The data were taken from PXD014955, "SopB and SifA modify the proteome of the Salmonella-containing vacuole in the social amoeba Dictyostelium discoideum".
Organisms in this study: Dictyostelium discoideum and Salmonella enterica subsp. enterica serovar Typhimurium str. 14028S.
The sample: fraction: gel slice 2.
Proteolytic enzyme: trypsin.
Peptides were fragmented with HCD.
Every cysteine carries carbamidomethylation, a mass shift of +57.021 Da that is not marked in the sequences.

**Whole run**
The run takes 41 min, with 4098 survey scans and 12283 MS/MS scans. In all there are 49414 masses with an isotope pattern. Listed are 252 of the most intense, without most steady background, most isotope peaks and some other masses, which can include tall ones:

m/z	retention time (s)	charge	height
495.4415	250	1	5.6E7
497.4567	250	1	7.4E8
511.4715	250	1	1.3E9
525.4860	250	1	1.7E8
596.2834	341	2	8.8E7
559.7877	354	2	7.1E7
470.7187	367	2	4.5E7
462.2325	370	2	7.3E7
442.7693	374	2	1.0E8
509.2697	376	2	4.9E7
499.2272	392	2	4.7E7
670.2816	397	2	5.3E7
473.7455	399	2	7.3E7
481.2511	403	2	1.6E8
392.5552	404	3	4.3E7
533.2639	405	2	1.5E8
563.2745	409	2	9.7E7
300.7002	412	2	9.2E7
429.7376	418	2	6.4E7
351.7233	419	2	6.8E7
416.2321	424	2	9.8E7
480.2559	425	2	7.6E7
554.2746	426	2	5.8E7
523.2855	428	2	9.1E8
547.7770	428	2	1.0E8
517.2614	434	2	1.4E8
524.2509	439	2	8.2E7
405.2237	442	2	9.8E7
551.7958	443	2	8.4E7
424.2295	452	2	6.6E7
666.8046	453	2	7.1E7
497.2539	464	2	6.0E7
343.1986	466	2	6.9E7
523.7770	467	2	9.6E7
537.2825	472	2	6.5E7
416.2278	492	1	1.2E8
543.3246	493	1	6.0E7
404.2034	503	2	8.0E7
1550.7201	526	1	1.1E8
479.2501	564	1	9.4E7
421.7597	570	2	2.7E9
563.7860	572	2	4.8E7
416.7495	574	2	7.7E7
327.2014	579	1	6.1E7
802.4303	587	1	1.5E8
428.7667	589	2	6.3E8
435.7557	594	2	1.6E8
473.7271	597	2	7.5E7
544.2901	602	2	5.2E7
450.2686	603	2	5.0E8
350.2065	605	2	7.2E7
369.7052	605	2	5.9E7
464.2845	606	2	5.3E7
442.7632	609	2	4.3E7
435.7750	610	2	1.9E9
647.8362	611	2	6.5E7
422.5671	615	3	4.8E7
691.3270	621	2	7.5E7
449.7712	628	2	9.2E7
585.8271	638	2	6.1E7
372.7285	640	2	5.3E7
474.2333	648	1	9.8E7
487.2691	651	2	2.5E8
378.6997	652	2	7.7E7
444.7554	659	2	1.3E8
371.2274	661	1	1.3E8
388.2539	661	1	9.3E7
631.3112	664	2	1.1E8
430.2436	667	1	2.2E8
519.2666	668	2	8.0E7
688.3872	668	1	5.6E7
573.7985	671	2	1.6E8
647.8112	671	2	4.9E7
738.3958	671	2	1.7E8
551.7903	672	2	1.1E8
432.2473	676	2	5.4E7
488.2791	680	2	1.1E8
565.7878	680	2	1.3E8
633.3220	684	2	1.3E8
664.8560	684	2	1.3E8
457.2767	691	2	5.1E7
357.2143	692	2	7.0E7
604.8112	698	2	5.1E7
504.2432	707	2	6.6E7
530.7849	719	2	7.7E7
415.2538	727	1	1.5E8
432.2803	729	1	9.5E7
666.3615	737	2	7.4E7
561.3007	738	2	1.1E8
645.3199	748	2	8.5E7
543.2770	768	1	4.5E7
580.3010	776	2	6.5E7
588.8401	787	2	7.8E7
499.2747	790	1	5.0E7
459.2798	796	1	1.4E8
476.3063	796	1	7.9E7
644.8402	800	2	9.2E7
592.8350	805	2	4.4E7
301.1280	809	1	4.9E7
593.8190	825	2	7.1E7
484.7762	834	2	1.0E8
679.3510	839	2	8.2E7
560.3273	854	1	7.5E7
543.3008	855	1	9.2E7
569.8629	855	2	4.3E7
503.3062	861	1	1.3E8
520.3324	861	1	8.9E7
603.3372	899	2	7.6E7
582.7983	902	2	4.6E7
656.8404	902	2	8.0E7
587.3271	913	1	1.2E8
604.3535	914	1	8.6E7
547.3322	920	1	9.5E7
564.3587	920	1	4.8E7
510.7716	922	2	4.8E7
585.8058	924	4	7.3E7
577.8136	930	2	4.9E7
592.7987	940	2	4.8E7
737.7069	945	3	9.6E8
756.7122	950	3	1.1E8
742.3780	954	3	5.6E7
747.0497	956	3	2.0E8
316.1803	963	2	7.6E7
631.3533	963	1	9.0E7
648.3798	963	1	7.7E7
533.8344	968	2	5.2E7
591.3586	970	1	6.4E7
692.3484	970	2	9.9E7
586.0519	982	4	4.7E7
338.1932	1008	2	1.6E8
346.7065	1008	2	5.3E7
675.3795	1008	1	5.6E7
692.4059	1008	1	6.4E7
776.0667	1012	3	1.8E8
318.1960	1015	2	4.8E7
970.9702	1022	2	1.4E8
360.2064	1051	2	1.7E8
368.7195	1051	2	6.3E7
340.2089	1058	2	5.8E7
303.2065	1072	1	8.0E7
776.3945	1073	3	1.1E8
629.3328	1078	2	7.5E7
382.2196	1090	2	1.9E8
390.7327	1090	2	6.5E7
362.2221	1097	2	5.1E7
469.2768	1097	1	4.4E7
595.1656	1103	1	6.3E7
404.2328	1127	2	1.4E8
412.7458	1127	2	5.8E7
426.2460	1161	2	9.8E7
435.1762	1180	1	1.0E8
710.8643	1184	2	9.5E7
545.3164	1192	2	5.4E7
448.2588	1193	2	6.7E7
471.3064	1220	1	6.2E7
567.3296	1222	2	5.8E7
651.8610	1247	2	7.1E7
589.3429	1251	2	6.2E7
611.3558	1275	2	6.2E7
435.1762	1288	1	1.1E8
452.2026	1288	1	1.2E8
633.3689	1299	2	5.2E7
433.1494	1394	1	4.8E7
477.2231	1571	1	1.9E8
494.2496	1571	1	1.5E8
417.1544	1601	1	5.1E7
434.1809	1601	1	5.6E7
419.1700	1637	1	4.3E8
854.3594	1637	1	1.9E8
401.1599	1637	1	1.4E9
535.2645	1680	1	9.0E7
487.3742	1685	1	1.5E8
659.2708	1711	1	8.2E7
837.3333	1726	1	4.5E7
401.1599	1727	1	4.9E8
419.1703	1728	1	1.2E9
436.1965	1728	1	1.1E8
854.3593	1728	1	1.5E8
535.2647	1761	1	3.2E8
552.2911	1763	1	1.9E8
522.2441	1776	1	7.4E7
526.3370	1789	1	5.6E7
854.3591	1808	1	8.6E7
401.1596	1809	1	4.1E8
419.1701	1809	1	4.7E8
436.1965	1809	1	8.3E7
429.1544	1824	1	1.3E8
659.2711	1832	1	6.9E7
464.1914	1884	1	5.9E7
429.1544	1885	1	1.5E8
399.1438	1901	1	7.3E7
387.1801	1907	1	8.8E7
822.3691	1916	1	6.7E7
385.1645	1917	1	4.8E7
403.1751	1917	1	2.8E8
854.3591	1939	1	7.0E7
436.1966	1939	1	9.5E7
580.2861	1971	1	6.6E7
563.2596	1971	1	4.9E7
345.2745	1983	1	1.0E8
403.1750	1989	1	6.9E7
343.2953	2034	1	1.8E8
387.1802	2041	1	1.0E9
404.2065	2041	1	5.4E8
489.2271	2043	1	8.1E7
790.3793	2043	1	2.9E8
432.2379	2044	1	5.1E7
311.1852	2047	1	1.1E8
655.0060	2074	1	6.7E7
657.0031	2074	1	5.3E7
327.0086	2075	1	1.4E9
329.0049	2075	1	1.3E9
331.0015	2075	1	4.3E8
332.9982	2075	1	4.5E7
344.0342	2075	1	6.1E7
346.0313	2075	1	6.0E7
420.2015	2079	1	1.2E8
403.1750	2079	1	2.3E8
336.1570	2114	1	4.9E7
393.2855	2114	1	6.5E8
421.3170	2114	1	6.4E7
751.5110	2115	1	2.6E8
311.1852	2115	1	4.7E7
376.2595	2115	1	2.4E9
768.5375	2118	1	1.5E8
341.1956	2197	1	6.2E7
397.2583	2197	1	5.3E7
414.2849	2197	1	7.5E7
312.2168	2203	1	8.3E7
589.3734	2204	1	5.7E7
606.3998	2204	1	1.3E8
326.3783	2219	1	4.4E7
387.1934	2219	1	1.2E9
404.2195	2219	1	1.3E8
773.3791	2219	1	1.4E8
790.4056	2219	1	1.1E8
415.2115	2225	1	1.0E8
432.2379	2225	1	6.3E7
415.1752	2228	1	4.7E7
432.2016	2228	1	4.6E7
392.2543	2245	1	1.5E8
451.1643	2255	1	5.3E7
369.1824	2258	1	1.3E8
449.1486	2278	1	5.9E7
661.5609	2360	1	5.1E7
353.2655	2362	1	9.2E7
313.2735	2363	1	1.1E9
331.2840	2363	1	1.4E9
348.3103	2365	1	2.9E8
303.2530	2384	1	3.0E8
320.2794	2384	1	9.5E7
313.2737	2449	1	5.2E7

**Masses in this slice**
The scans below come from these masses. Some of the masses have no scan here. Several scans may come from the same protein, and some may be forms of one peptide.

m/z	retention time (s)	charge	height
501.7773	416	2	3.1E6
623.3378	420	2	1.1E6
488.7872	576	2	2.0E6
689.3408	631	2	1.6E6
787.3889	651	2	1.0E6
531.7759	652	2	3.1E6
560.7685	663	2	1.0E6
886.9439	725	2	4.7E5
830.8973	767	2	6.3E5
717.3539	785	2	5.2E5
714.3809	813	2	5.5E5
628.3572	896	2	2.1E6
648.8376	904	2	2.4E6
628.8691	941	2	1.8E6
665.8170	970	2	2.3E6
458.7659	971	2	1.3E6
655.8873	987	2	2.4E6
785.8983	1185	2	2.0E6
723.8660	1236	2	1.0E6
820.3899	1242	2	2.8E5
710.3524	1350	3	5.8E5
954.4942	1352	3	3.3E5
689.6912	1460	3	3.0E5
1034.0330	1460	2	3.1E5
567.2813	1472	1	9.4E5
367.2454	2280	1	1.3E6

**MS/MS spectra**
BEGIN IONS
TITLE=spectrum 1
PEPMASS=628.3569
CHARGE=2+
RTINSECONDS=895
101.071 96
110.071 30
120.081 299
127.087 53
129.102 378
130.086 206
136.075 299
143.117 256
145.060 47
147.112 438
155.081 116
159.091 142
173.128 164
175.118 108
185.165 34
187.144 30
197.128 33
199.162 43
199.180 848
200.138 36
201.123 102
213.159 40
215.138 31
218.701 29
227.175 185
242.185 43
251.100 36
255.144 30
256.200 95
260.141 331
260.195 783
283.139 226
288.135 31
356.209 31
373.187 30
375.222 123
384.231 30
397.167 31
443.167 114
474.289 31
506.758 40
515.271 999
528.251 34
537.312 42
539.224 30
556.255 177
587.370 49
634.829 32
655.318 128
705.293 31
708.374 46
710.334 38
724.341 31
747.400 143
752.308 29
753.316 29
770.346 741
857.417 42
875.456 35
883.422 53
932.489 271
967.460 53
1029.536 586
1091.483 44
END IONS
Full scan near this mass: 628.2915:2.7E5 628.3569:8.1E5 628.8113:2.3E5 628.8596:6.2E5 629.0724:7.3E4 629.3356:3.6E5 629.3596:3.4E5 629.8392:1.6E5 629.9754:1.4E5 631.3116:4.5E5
Assignment: IIPGQCLVDIK
Reliability: 99%
From: DOCK family protein (zizA, Q86I66)
Peak labels: {"101.071": "immonium Q", "127.087": "int PG-CO", "129.102": "y1-H2O", "130.086": "y1-NH3", "147.112": "y1", "155.081": "int PG", "185.165": "int LV-CO", "199.180": "a2", "213.159": "int LV", "227.175": "b2", "242.185": "y2-H2O", "260.195": "y2", "283.139": "int PGQ", "373.187": "int CLV", "375.222": "y3", "443.167": "int PGQC", "474.289": "y4", "506.758": "y9-NH3++", "515.271": "y9++", "556.255": "int PGQCL", "587.370": "y5", "655.318": "int PGQCLV", "747.400": "y6", "875.456": "y7", "932.489": "y8", "1029.536": "y9"}

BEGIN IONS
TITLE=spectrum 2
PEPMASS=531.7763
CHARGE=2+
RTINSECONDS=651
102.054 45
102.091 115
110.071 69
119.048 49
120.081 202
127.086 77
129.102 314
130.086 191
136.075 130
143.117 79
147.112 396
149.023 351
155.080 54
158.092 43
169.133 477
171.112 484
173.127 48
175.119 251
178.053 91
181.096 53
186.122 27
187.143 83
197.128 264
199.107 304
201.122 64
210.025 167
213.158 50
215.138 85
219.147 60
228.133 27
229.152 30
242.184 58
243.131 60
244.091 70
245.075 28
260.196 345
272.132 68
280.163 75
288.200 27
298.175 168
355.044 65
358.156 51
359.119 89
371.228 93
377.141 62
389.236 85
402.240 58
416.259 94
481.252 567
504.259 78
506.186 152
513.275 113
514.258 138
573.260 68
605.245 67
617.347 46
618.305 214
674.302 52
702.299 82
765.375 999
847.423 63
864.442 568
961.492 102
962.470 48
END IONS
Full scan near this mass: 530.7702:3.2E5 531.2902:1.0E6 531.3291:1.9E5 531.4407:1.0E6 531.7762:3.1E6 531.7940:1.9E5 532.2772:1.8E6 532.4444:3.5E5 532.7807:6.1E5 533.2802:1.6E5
Assignment: TPVFNDEIK
Reliability: 99%
From: DOCK family protein (zizA, Q86I66)
Peak labels: {"102.054": "immonium E", "120.081": "immonium F", "129.102": "y1-H2O", "130.086": "y1-NH3", "147.112": "y1", "169.133": "int PV-CO", "171.112": "a2", "181.096": "b2-H2O", "197.128": "int PV", "199.107": "b2", "215.138": "int EI-CO", "242.184": "y2-H2O", "243.131": "int EI", "245.075": "int DE", "260.196": "y2", "280.163": "b3-H2O", "298.175": "b3", "358.156": "int DEI", "359.119": "int NDE", "371.228": "y3-H2O", "377.141": "int FND", "389.236": "y3", "481.252": "y8++", "504.259": "y4", "506.186": "int FNDE", "618.305": "y5", "765.375": "y6", "847.423": "y7-NH3", "864.442": "y7", "961.492": "y8"}

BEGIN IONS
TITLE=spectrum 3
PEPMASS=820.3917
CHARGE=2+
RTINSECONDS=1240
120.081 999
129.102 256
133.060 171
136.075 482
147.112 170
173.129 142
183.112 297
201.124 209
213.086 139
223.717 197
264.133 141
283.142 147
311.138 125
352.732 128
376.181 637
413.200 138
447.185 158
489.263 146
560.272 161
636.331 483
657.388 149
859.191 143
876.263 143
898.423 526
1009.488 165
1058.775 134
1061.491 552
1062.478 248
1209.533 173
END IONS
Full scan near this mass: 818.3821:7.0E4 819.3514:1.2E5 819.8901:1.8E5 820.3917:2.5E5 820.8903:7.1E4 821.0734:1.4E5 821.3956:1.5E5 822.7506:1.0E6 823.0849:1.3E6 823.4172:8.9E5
Assignment: LSETFYFDFINDK picked at isotope +1
Reliability: 99%
From: DOCK family protein (zizA, Q86I66)
Peak labels: {"120.081": "immonium F", "129.102": "y1-H2O", "136.075": "immonium Y", "147.112": "y1", "173.129": "a2", "183.112": "b2-H2O", "201.124": "b2", "283.142": "int FY-CO", "311.138": "int FY", "376.181": "y3", "413.200": "b4-H2O", "489.263": "y4", "560.272": "b5-H2O", "636.331": "y5", "898.423": "y7", "1061.491": "y8"}

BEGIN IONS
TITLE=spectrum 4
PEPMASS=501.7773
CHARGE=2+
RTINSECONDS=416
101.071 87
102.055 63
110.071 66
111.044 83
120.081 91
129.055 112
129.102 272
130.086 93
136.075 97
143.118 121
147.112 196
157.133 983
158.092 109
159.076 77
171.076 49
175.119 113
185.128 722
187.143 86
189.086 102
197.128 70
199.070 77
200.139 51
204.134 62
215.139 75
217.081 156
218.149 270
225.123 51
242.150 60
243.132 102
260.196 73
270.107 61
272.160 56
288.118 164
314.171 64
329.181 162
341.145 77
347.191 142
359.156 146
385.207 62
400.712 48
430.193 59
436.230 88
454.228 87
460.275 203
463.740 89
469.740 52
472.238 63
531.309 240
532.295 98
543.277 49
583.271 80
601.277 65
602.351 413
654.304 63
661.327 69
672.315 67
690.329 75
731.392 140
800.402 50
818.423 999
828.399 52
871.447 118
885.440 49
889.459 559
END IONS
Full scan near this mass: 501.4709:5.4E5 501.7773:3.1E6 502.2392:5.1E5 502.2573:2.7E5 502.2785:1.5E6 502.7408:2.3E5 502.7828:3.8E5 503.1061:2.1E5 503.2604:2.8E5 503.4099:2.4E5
Assignment: IASEAALEAK
Reliability: 99%
From: DOCK family protein (zizA, Q86I66)
Peak labels: {"102.055": "immonium E", "129.102": "y1-H2O", "130.086": "y1-NH3", "147.112": "y1", "157.133": "a2", "159.076": "int AS", "185.128": "b2", "189.086": "int SE-CO", "199.070": "int SE-H2O", "200.139": "y2-H2O", "215.139": "int LE-CO", "217.081": "int SE", "218.149": "y2", "225.123": "int LE-H2O", "243.132": "int LE", "270.107": "int ASE-H2O", "272.160": "b3", "288.118": "int ASE", "314.171": "int ALE", "329.181": "y3-H2O", "347.191": "y3", "359.156": "int ASEA", "385.207": "int EAAL", "400.712": "y8-H2O++", "436.230": "y9-H2O++", "454.228": "b5-H2O", "460.275": "y4", "472.238": "b5", "531.309": "y5", "543.277": "b6", "602.351": "y6", "731.392": "y7", "818.423": "y8", "871.447": "y9-H2O", "889.459": "y9"}

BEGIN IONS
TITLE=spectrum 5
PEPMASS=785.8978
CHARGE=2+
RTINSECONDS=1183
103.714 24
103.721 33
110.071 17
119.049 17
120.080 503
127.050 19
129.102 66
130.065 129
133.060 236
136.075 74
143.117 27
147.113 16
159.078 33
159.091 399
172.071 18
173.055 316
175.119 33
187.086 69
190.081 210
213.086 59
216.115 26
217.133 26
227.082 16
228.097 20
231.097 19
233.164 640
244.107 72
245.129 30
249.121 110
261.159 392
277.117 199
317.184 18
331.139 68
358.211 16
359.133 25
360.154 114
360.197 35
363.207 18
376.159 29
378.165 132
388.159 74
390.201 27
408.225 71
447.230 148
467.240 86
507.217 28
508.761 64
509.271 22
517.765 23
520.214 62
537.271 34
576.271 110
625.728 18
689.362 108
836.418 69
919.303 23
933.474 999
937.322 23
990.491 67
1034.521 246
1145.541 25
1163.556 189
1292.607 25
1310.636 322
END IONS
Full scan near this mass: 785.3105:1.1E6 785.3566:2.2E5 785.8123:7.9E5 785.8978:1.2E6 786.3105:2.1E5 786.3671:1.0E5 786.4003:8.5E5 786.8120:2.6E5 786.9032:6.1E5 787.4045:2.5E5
Assignment: FIFETPFIESGAGR
Reliability: 99%
From: DOCK family protein (zizA, Q86I66)
Peak labels: {"120.080": "immonium F", "175.119": "y1", "213.086": "int ET-H2O", "217.133": "int PF-CO", "231.097": "int ET", "233.164": "a2", "245.129": "int PF", "249.121": "int FE-CO", "261.159": "b2", "277.117": "int FE", "358.211": "int PFI", "360.154": "int FET-H2O", "360.197": "y4", "378.165": "int FET", "390.201": "int IFE", "408.225": "b3", "447.230": "y5", "467.240": "y9++", "508.761": "y10-H2O++", "509.271": "a4", "517.765": "y10++", "537.271": "b4", "576.271": "y6", "689.362": "y7", "836.418": "y8", "933.474": "y9", "1034.521": "y10", "1145.541": "y11-H2O", "1163.556": "y11", "1292.607": "y12-H2O", "1310.636": "y12"}

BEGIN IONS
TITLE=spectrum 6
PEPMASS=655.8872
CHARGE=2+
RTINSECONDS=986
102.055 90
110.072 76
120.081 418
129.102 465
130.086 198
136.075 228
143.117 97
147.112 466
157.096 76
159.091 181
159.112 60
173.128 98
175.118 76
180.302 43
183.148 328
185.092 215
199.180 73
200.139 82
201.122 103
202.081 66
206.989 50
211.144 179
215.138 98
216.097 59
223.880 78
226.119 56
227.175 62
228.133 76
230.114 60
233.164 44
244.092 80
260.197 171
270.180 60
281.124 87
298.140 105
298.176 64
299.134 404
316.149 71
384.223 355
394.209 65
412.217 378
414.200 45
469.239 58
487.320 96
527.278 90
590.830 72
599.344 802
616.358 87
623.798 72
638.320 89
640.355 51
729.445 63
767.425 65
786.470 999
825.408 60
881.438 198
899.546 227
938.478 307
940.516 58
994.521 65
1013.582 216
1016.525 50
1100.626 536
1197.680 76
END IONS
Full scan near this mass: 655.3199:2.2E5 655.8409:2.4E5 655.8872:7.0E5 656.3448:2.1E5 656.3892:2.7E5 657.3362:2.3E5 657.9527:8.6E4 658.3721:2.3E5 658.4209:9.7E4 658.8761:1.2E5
Assignment: IPSNIGIENIIK
Reliability: 99%
From: DOCK family protein (zizA, Q86I66)
Peak labels: {"102.055": "immonium E", "129.102": "y1-H2O", "130.086": "y1-NH3", "147.112": "y1", "157.096": "int PS-CO", "183.148": "a2", "185.092": "int PS", "199.180": "int II-CO", "200.139": "int NI-CO", "202.081": "int SN", "211.144": "b2", "216.097": "int EN-CO", "227.175": "int II", "228.133": "int NI", "244.092": "int EN", "260.197": "y2", "270.180": "a3", "281.124": "int PSN-H2O", "298.176": "b3", "299.134": "int PSN", "384.223": "a4", "394.209": "b4-H2O", "412.217": "b4", "469.239": "int PSNIG", "487.320": "y4", "590.830": "y11-NH3++", "599.344": "y11++", "616.358": "y5", "729.445": "y6", "786.470": "y7", "899.546": "y8", "938.478": "b9", "1013.582": "y9", "1100.626": "y10", "1197.680": "y11"}

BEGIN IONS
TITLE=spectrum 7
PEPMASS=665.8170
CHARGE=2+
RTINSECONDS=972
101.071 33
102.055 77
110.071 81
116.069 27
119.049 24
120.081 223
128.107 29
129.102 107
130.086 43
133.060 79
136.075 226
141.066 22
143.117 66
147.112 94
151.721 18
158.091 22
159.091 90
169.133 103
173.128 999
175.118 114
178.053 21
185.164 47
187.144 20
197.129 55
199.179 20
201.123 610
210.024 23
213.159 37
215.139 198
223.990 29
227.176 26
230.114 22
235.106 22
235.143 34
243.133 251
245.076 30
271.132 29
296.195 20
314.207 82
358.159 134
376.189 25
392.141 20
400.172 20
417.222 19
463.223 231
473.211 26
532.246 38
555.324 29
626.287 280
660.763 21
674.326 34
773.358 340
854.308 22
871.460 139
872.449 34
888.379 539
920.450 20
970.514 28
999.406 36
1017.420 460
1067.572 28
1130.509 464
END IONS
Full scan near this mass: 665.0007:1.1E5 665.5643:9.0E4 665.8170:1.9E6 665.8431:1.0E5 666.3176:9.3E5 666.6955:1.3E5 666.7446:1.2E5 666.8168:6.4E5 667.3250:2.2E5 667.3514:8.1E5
Assignment: SILEDFYSNSR
Reliability: 99%
From: DOCK family protein (zizA, Q86I66)
Peak labels: {"102.055": "immonium E", "120.081": "immonium F", "136.075": "immonium Y", "158.091": "y1-NH3", "173.128": "a2", "175.118": "y1", "199.179": "int IL-CO", "201.123": "b2", "215.139": "int LE-CO", "227.176": "int IL", "243.133": "int LE", "245.076": "int ED", "296.195": "b3-H2O", "314.207": "b3", "358.159": "int LED", "376.189": "y3", "392.141": "int EDF", "463.223": "y4", "626.287": "y5", "773.358": "y6", "888.379": "y7", "999.406": "y8-H2O", "1017.420": "y8", "1130.509": "y9"}

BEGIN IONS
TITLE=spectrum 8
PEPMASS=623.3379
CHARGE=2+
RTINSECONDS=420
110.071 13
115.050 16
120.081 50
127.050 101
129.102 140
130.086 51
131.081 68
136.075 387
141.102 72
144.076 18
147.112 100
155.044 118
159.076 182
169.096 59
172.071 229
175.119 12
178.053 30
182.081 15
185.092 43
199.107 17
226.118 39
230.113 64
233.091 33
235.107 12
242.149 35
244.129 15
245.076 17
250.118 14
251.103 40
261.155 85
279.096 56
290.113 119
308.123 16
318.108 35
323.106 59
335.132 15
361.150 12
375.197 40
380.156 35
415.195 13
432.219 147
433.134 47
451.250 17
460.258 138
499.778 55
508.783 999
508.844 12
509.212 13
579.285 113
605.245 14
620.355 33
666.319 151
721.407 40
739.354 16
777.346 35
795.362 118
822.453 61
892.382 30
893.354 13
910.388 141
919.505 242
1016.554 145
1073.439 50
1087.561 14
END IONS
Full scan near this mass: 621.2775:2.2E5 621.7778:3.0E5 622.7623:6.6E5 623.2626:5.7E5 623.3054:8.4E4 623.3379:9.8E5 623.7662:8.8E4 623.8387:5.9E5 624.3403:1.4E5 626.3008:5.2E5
Assignment: SAAPPTTATTSLK
Reliability: 99%
From: Uncharacterized protein (DDB_G0289705, Q54H49)
Peak labels: {"129.102": "y1-H2O", "130.086": "y1-NH3", "131.081": "a2", "141.102": "int AP-CO", "147.112": "y1", "159.076": "b2", "169.096": "int AP", "199.107": "int PT", "230.113": "b3", "451.250": "y9-H2O++", "460.258": "y9++", "499.778": "y10-H2O++", "508.783": "y10++", "620.355": "y6", "721.407": "y7", "822.453": "y8", "919.505": "y9", "1016.554": "y10"}
Further peaks fit a co-eluting peptide: GNYDESFGNNK, 2+, precursor 622.76. Ions: b2 172.071, y2 261.155, b3 335.132, y3 375.197, y4 432.219, y5 579.285, y6 666.319, y7 795.362, y8 910.388

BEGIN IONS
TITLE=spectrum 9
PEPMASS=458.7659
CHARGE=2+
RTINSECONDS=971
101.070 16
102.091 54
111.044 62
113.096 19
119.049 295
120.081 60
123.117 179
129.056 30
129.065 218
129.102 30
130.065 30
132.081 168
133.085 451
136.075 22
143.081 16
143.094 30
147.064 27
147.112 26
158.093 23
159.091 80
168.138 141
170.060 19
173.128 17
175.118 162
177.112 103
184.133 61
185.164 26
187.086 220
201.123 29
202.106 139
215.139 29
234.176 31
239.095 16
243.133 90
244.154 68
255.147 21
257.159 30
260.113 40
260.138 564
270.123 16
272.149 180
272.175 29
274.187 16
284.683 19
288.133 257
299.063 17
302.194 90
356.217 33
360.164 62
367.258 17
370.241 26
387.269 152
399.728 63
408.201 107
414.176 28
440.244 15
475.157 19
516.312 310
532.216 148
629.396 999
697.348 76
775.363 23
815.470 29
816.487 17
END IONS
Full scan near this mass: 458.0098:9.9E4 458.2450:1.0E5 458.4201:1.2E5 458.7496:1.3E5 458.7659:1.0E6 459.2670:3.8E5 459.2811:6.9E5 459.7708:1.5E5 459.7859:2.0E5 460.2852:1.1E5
Assignment: TWLELVR
Reliability: 99%
From: DOCK family protein (zizA, Q86I66)
Peak labels: {"158.093": "y1-NH3", "159.091": "immonium W", "175.118": "y1", "215.139": "int LE-CO", "243.133": "int LE", "257.159": "y2-NH3", "260.138": "a2", "270.123": "b2-H2O", "274.187": "y2", "288.133": "b2", "356.217": "int LEL", "370.241": "y3-NH3", "387.269": "y3", "399.728": "y6-NH3++", "516.312": "y4", "629.396": "y5", "815.470": "y6"}

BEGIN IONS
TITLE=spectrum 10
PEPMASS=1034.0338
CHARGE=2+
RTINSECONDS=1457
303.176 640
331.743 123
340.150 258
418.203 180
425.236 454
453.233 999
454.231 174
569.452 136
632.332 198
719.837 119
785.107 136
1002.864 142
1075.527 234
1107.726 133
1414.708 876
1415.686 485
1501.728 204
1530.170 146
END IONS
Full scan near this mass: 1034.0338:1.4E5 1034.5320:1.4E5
Assignment: [-17.0265]-QEVILSPIENSIETIDQR
Reliability: 90%
From: DOCK family protein (zizA, Q86I66)
Peak labels: {"303.176": "y2", "340.150": "b3", "418.203": "y3", "425.236": "a4", "453.233": "b4", "632.332": "y5", "1075.527": "y9", "1414.708": "y12", "1501.728": "y13"}

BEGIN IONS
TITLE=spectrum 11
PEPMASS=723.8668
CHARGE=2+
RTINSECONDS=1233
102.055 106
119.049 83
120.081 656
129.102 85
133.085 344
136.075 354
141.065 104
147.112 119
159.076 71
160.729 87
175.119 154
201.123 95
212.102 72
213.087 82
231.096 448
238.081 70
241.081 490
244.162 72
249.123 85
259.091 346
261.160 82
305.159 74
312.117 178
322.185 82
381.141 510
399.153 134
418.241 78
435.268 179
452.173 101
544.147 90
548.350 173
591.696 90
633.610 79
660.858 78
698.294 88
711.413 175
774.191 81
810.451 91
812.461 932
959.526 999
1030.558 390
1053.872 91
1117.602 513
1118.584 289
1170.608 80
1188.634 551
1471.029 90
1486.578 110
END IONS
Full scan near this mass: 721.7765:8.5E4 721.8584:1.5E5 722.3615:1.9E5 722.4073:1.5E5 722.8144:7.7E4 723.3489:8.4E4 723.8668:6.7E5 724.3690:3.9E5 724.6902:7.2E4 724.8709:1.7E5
Assignment: EEASAFTYILFR
Reliability: 99%
From: DOCK family protein (zizA, Q86I66)
Peak labels: {"102.055": "a1", "120.081": "immonium F", "136.075": "immonium Y", "141.065": "int AS-H2O", "159.076": "int AS", "175.119": "y1", "231.096": "a2", "241.081": "b2-H2O", "249.123": "int FT", "259.091": "b2", "261.160": "int LF", "305.159": "y2-NH3", "312.117": "b3-H2O", "322.185": "y2", "399.153": "b4-H2O", "418.241": "y3-NH3", "435.268": "y3", "548.350": "y4", "711.413": "y5", "812.461": "y6", "959.526": "y7", "1030.558": "y8", "1117.602": "y9", "1170.608": "y10-H2O", "1188.634": "y10"}

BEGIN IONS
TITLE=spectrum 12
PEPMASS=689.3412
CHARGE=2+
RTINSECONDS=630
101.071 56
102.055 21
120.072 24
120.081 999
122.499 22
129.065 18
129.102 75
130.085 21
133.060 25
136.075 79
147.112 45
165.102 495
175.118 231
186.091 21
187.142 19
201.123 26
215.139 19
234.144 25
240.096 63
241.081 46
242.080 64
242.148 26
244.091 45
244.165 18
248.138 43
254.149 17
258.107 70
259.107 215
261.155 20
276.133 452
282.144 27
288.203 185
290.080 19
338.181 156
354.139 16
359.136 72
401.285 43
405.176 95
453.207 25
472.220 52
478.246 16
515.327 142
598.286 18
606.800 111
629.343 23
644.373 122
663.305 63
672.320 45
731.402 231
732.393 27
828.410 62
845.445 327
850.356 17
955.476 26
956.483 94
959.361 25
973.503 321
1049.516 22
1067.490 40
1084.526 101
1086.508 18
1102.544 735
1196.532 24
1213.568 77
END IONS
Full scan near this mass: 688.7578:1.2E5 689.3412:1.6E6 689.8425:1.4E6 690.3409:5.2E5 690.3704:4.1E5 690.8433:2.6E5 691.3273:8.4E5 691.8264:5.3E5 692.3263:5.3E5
Assignment: FQEQNSENILR
Reliability: 99%
From: DOCK family protein (zizA, Q86I66)
Peak labels: {"101.071": "immonium Q", "102.055": "immonium E", "120.081": "immonium F", "175.118": "y1", "240.096": "int QE-H2O", "244.091": "int EN", "248.138": "a2", "258.107": "int QE", "259.107": "b2-NH3", "276.133": "b2", "288.203": "y2", "401.285": "y3", "405.176": "b3", "478.246": "y8-H2O++", "515.327": "y4", "606.800": "y10-H2O++", "644.373": "y5", "731.402": "y6", "845.445": "y7", "956.483": "y8-NH3", "973.503": "y8", "1084.526": "y9-H2O", "1102.544": "y9", "1213.568": "y10-NH3"}

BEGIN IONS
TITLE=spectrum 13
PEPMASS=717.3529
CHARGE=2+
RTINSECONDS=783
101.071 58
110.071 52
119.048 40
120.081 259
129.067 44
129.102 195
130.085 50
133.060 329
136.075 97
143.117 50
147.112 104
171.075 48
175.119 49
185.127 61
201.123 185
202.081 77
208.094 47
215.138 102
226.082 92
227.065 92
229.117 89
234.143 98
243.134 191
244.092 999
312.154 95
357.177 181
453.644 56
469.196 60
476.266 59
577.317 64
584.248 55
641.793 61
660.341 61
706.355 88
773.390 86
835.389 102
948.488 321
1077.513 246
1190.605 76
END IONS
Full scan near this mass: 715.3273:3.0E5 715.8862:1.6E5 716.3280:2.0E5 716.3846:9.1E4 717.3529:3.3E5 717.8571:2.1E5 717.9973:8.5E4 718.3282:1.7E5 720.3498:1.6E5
Assignment: DQLELEETEISK
Reliability: 99%
From: Uncharacterized protein (DDB_G0289705, Q54H49)
Peak labels: {"101.071": "immonium Q", "129.102": "y1-H2O", "130.085": "y1-NH3", "147.112": "y1", "201.123": "int IS", "215.138": "int LE-CO", "226.082": "b2-H2O", "227.065": "b2-NH3", "234.143": "y2", "243.134": "int LE", "244.092": "b2", "357.177": "b3", "469.196": "b4-NH3", "476.266": "y4", "577.317": "y5", "706.355": "y6", "835.389": "y7", "948.488": "y8", "1077.513": "y9", "1190.605": "y10"}

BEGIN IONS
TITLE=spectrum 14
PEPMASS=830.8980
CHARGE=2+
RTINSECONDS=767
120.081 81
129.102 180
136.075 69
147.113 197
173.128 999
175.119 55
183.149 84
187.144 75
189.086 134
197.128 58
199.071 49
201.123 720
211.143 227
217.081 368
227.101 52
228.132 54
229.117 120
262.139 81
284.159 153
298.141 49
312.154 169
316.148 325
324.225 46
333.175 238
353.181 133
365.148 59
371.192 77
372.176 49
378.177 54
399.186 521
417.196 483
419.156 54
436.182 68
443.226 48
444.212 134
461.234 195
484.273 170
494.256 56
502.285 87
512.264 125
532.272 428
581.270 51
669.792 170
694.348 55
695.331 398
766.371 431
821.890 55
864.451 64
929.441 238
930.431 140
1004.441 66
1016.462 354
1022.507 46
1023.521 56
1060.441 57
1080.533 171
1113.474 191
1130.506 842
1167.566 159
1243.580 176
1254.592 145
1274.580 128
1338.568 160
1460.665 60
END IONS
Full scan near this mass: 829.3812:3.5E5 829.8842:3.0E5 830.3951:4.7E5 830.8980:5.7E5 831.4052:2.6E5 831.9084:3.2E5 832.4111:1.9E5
Assignment: SLDTINSYAYAQADK picked at isotope +1
Reliability: 99%
From: DOCK family protein (zizA, Q86I66)
Peak labels: {"129.102": "y1-H2O", "136.075": "immonium Y", "147.113": "y1", "173.128": "a2", "189.086": "int DT-CO", "199.071": "int DT-H2O", "201.123": "b2", "217.081": "int DT", "228.132": "int IN", "229.117": "int LD", "262.139": "y2", "298.141": "b3-H2O", "316.148": "b3", "333.175": "y3", "399.186": "b4-H2O", "417.196": "b4", "436.182": "int NSYA", "443.226": "y4-H2O", "444.212": "y4-NH3", "461.234": "y4", "512.264": "b5-H2O", "532.272": "y5", "695.331": "y6", "766.371": "y7", "821.890": "precursor-NH3++", "929.441": "y8", "1016.462": "y9", "1113.474": "y10-NH3", "1130.506": "y10", "1243.580": "y11"}

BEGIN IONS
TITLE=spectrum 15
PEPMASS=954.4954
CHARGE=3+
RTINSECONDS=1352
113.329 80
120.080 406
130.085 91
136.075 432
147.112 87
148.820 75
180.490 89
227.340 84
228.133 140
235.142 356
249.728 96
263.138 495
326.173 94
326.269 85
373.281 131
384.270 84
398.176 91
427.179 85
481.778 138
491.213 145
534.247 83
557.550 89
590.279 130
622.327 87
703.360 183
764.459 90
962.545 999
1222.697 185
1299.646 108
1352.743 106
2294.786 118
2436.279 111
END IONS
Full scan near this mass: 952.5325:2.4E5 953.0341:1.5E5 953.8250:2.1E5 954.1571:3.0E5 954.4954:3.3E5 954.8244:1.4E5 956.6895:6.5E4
Assignment: YVFSNVNNQAGSNIEFLPTYEVLIK picked at isotope +2
Reliability: 75%
Next best: another sequence or form (prob. 25%)
From: DOCK family protein (zizA, Q86I66), if the peptide is right
Peak labels: {"120.080": "immonium F", "130.085": "y1-NH3", "136.075": "immonium Y", "147.112": "y1", "228.133": "int NI", "235.142": "a2", "263.138": "b2", "373.281": "y3", "481.778": "y8++", "491.213": "int PTYE", "590.279": "int PTYEV", "703.360": "int PTYEVL", "764.459": "y6", "962.545": "y8", "1222.697": "y10"}

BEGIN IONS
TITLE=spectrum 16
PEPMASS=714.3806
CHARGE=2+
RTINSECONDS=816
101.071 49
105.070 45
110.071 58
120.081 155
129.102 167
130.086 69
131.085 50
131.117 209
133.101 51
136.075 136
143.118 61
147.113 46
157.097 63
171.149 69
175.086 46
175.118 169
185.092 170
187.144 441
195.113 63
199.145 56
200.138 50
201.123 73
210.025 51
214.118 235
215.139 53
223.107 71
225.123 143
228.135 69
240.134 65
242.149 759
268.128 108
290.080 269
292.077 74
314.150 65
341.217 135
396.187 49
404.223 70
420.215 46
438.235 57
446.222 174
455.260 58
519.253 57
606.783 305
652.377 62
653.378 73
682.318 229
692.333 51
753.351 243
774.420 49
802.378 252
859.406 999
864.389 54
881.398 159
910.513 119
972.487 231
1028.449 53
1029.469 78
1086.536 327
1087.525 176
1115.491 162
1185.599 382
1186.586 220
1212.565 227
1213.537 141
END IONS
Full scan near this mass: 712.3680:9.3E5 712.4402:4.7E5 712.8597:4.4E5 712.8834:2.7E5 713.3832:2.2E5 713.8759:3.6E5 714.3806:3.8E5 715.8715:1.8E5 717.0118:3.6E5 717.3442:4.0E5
Assignment: LQVNIGPQEICR picked at isotope +1
Reliability: 99%
From: DOCK family protein (zizA, Q86I66)
Peak labels: {"101.071": "immonium Q", "175.118": "y1", "225.123": "b2-NH3", "242.149": "b2", "341.217": "b3", "438.235": "b4-NH3", "455.260": "b4", "802.378": "y6", "859.406": "y7", "972.487": "y8", "1086.536": "y9", "1185.599": "y10"}

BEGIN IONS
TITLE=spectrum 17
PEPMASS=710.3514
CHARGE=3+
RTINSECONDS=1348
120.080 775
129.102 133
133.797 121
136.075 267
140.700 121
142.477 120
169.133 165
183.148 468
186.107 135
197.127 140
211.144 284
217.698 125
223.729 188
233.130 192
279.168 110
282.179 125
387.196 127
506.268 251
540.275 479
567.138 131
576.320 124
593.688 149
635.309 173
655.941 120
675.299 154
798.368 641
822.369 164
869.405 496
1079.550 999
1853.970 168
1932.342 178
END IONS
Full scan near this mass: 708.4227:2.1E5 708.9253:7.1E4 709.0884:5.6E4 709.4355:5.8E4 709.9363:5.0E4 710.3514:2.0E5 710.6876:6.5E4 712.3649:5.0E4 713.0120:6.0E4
Assignment: M[+15.9949]IGEEVFNLPLAYEFPSR picked at isotope +1
Reliability: 90%
From: DOCK family protein (zizA, Q86I66)
Peak labels: {"120.080": "immonium F", "136.075": "immonium Y", "183.148": "int LP-CO", "197.127": "b2-CH4SO", "211.144": "int LP", "233.130": "a2", "282.179": "int PLA", "506.268": "y4", "540.275": "y9++", "635.309": "y5", "675.299": "b6", "798.368": "y6", "822.369": "b7", "869.405": "y7", "1079.550": "y9"}

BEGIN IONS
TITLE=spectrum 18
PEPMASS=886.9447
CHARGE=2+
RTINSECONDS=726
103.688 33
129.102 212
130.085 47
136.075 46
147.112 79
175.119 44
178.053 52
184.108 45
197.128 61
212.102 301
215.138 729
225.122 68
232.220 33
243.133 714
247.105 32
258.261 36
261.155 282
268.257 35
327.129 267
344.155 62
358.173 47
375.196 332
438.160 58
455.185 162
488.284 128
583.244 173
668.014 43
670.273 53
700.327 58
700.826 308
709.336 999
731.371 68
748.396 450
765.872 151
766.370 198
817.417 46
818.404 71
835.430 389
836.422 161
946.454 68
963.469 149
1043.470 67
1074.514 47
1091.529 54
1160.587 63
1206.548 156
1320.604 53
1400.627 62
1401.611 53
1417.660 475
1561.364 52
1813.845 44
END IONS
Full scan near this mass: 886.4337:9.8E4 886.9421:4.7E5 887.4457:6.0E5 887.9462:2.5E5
Assignment: EILPNDQQSPYLNNK
Reliability: 99%
From: DOCK family protein (zizA, Q86I66)
Peak labels: {"129.102": "y1-H2O", "130.085": "y1-NH3", "136.075": "immonium Y", "147.112": "y1", "184.108": "int PN-CO", "212.102": "int PN", "215.138": "a2", "225.122": "b2-H2O", "243.133": "b2", "261.155": "y2", "327.129": "int PND", "344.155": "int QQS", "358.173": "y3-NH3", "375.196": "y3", "455.185": "int PNDQ", "488.284": "y4", "583.244": "int PNDQQ", "670.273": "int PNDQQS", "700.327": "y12-H2O++", "700.826": "y12-NH3++", "709.336": "y12++", "731.371": "y6-NH3", "748.396": "y6", "765.872": "y13++", "766.370": "y13++ 13C", "817.417": "y7-H2O", "818.404": "y7-NH3", "835.430": "y7", "946.454": "y8-NH3", "963.469": "y8", "1074.514": "y9-NH3", "1091.529": "y9", "1206.548": "y10", "1320.604": "y11", "1400.627": "y12-NH3", "1417.660": "y12"}

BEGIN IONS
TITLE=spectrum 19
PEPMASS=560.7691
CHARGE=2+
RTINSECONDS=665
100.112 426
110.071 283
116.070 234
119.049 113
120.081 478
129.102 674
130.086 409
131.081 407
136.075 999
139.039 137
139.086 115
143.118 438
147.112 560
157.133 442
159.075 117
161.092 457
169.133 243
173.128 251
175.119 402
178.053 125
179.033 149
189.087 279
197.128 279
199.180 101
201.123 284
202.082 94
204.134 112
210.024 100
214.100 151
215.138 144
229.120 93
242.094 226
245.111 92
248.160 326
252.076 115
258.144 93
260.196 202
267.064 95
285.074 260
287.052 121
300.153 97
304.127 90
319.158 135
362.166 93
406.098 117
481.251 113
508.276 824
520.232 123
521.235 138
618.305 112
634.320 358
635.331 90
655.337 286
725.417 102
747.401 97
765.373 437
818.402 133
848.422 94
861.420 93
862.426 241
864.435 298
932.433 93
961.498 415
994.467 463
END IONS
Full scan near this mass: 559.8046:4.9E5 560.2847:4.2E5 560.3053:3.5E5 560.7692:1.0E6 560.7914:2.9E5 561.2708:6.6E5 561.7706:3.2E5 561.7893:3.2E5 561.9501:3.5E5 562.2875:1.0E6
Assignment: TSNYFPYTK
Reliability: 99%
From: DOCK family protein (zizA, Q86I66)
Peak labels: {"120.081": "immonium F", "129.102": "y1-H2O", "130.086": "y1-NH3", "136.075": "immonium Y", "147.112": "y1", "161.092": "a2", "189.087": "b2", "248.160": "y2", "508.276": "y4", "655.337": "y5", "818.402": "y6", "932.433": "y7"}

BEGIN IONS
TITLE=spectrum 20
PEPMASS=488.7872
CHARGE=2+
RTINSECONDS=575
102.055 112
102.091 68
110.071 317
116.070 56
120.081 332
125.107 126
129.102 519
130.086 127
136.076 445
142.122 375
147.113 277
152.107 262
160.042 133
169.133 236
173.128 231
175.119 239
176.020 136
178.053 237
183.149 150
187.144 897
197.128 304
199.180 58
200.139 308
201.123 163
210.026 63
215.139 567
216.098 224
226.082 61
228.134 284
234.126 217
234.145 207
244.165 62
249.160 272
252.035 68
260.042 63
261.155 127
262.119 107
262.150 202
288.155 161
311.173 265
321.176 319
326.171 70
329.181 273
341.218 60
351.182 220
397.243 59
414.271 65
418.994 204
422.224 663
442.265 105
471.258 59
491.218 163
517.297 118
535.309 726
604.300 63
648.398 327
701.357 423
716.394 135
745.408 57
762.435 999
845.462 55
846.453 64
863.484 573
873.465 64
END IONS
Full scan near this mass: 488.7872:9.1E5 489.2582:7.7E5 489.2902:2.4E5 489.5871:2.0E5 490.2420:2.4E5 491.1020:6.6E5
Assignment: LTNILTSSK
Reliability: 99%
From: DOCK family protein (zizA, Q86I66)
Peak labels: {"129.102": "y1-H2O", "130.086": "y1-NH3", "147.113": "y1", "187.144": "a2", "197.128": "b2-H2O", "200.139": "int NI-CO", "215.139": "b2", "216.098": "int TN", "228.134": "int NI", "234.145": "y2", "311.173": "b3-H2O", "321.176": "y3", "329.181": "b3", "341.218": "int NIL", "414.271": "a4", "422.224": "y4", "442.265": "b4", "517.297": "y5-H2O", "535.309": "y5", "648.398": "y6", "745.408": "y7-NH3", "762.435": "y7", "846.453": "y8-NH3", "863.484": "y8"}

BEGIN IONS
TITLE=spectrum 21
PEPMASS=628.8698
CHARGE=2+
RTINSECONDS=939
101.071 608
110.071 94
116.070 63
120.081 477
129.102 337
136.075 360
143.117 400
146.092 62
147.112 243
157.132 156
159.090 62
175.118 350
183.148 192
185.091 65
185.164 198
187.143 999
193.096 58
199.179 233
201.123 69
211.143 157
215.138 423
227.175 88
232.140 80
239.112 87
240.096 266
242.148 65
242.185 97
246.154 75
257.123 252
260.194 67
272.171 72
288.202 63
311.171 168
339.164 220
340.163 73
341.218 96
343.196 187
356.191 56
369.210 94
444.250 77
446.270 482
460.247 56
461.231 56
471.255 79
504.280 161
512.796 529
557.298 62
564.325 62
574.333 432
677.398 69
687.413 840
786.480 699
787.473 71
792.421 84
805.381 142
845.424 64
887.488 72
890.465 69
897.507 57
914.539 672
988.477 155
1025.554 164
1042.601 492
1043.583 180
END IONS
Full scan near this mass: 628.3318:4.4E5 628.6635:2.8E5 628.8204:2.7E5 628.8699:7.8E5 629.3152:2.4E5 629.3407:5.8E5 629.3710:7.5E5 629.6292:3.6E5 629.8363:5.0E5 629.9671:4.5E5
Assignment: TLQQVLQGTLR
Reliability: 99%
From: DOCK family protein (zizA, Q86I66)
Peak labels: {"101.071": "immonium Q", "175.118": "y1", "187.143": "a2", "215.138": "b2", "242.148": "int LQ", "257.123": "int QQ", "288.202": "y2", "341.218": "int QVL", "343.196": "b3", "356.191": "int QQV", "446.270": "y4", "471.255": "b4", "512.796": "y9-H2O++", "557.298": "y5-NH3", "574.333": "y5", "687.413": "y6", "786.480": "y7", "897.507": "y8-NH3", "914.539": "y8", "1042.601": "y9"}

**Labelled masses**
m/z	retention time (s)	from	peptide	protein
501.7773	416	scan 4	IASEAALEAK	zizA
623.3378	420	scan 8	SAAPPTTATTSLK	Uncharacterized protein (Q54H49)
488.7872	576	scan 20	LTNILTSSK	zizA
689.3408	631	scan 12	FQEQNSENILR	zizA
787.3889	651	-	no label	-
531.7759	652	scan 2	TPVFNDEIK	zizA
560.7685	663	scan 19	TSNYFPYTK	zizA
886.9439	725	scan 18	EILPNDQQSPYLNNK	zizA
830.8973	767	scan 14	SLDTINSYAYAQADK picked at isotope +1	zizA
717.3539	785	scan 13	DQLELEETEISK	Uncharacterized protein (Q54H49)
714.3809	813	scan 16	LQVNIGPQEICR picked at isotope +1	zizA
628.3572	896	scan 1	IIPGQCLVDIK	zizA
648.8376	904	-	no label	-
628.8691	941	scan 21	TLQQVLQGTLR	zizA
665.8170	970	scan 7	SILEDFYSNSR	zizA
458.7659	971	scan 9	TWLELVR	zizA
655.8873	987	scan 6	IPSNIGIENIIK	zizA
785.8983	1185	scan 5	FIFETPFIESGAGR	zizA
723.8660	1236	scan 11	EEASAFTYILFR	zizA
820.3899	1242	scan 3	LSETFYFDFINDK picked at isotope +1	zizA
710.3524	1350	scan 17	M[+15.9949]IGEEVFNLPLAYEFPSR picked at isotope +1	zizA
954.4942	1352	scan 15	YVFSNVNNQAGSNIEFLPTYEVLIK picked at isotope +2 (uncertain)	zizA, if the peptide is right
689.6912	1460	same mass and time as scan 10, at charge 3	[-17.0265]-QEVILSPIENSIETIDQR	zizA
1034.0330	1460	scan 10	[-17.0265]-QEVILSPIENSIETIDQR	zizA
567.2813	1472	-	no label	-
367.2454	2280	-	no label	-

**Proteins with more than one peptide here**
- Scans 1, 2, 3, 4, 5, 6, 7, 9, 10, 11, 12, 14, 16, 17, 18, 19, 20 and 21: 18 peptides of DOCK family protein (zizA, Q86I66). These scans cover residues 233-242, 412-424, 574-599, 644-655, 742-750, 799-816, 1029-1046, 1190-1198, 1346-1356, 1619-1630, 1667-1681, 1990-2003, 2019-2027, 2036-2053 and 2070-2092 of its 2284 residues. Scan 15 may belong here too.
- Scans 8 and 13: 2 peptides of Uncharacterized protein (DDB_G0289705, Q54H49). These scans cover residues 665-676 and 870-882 of its 1125 residues.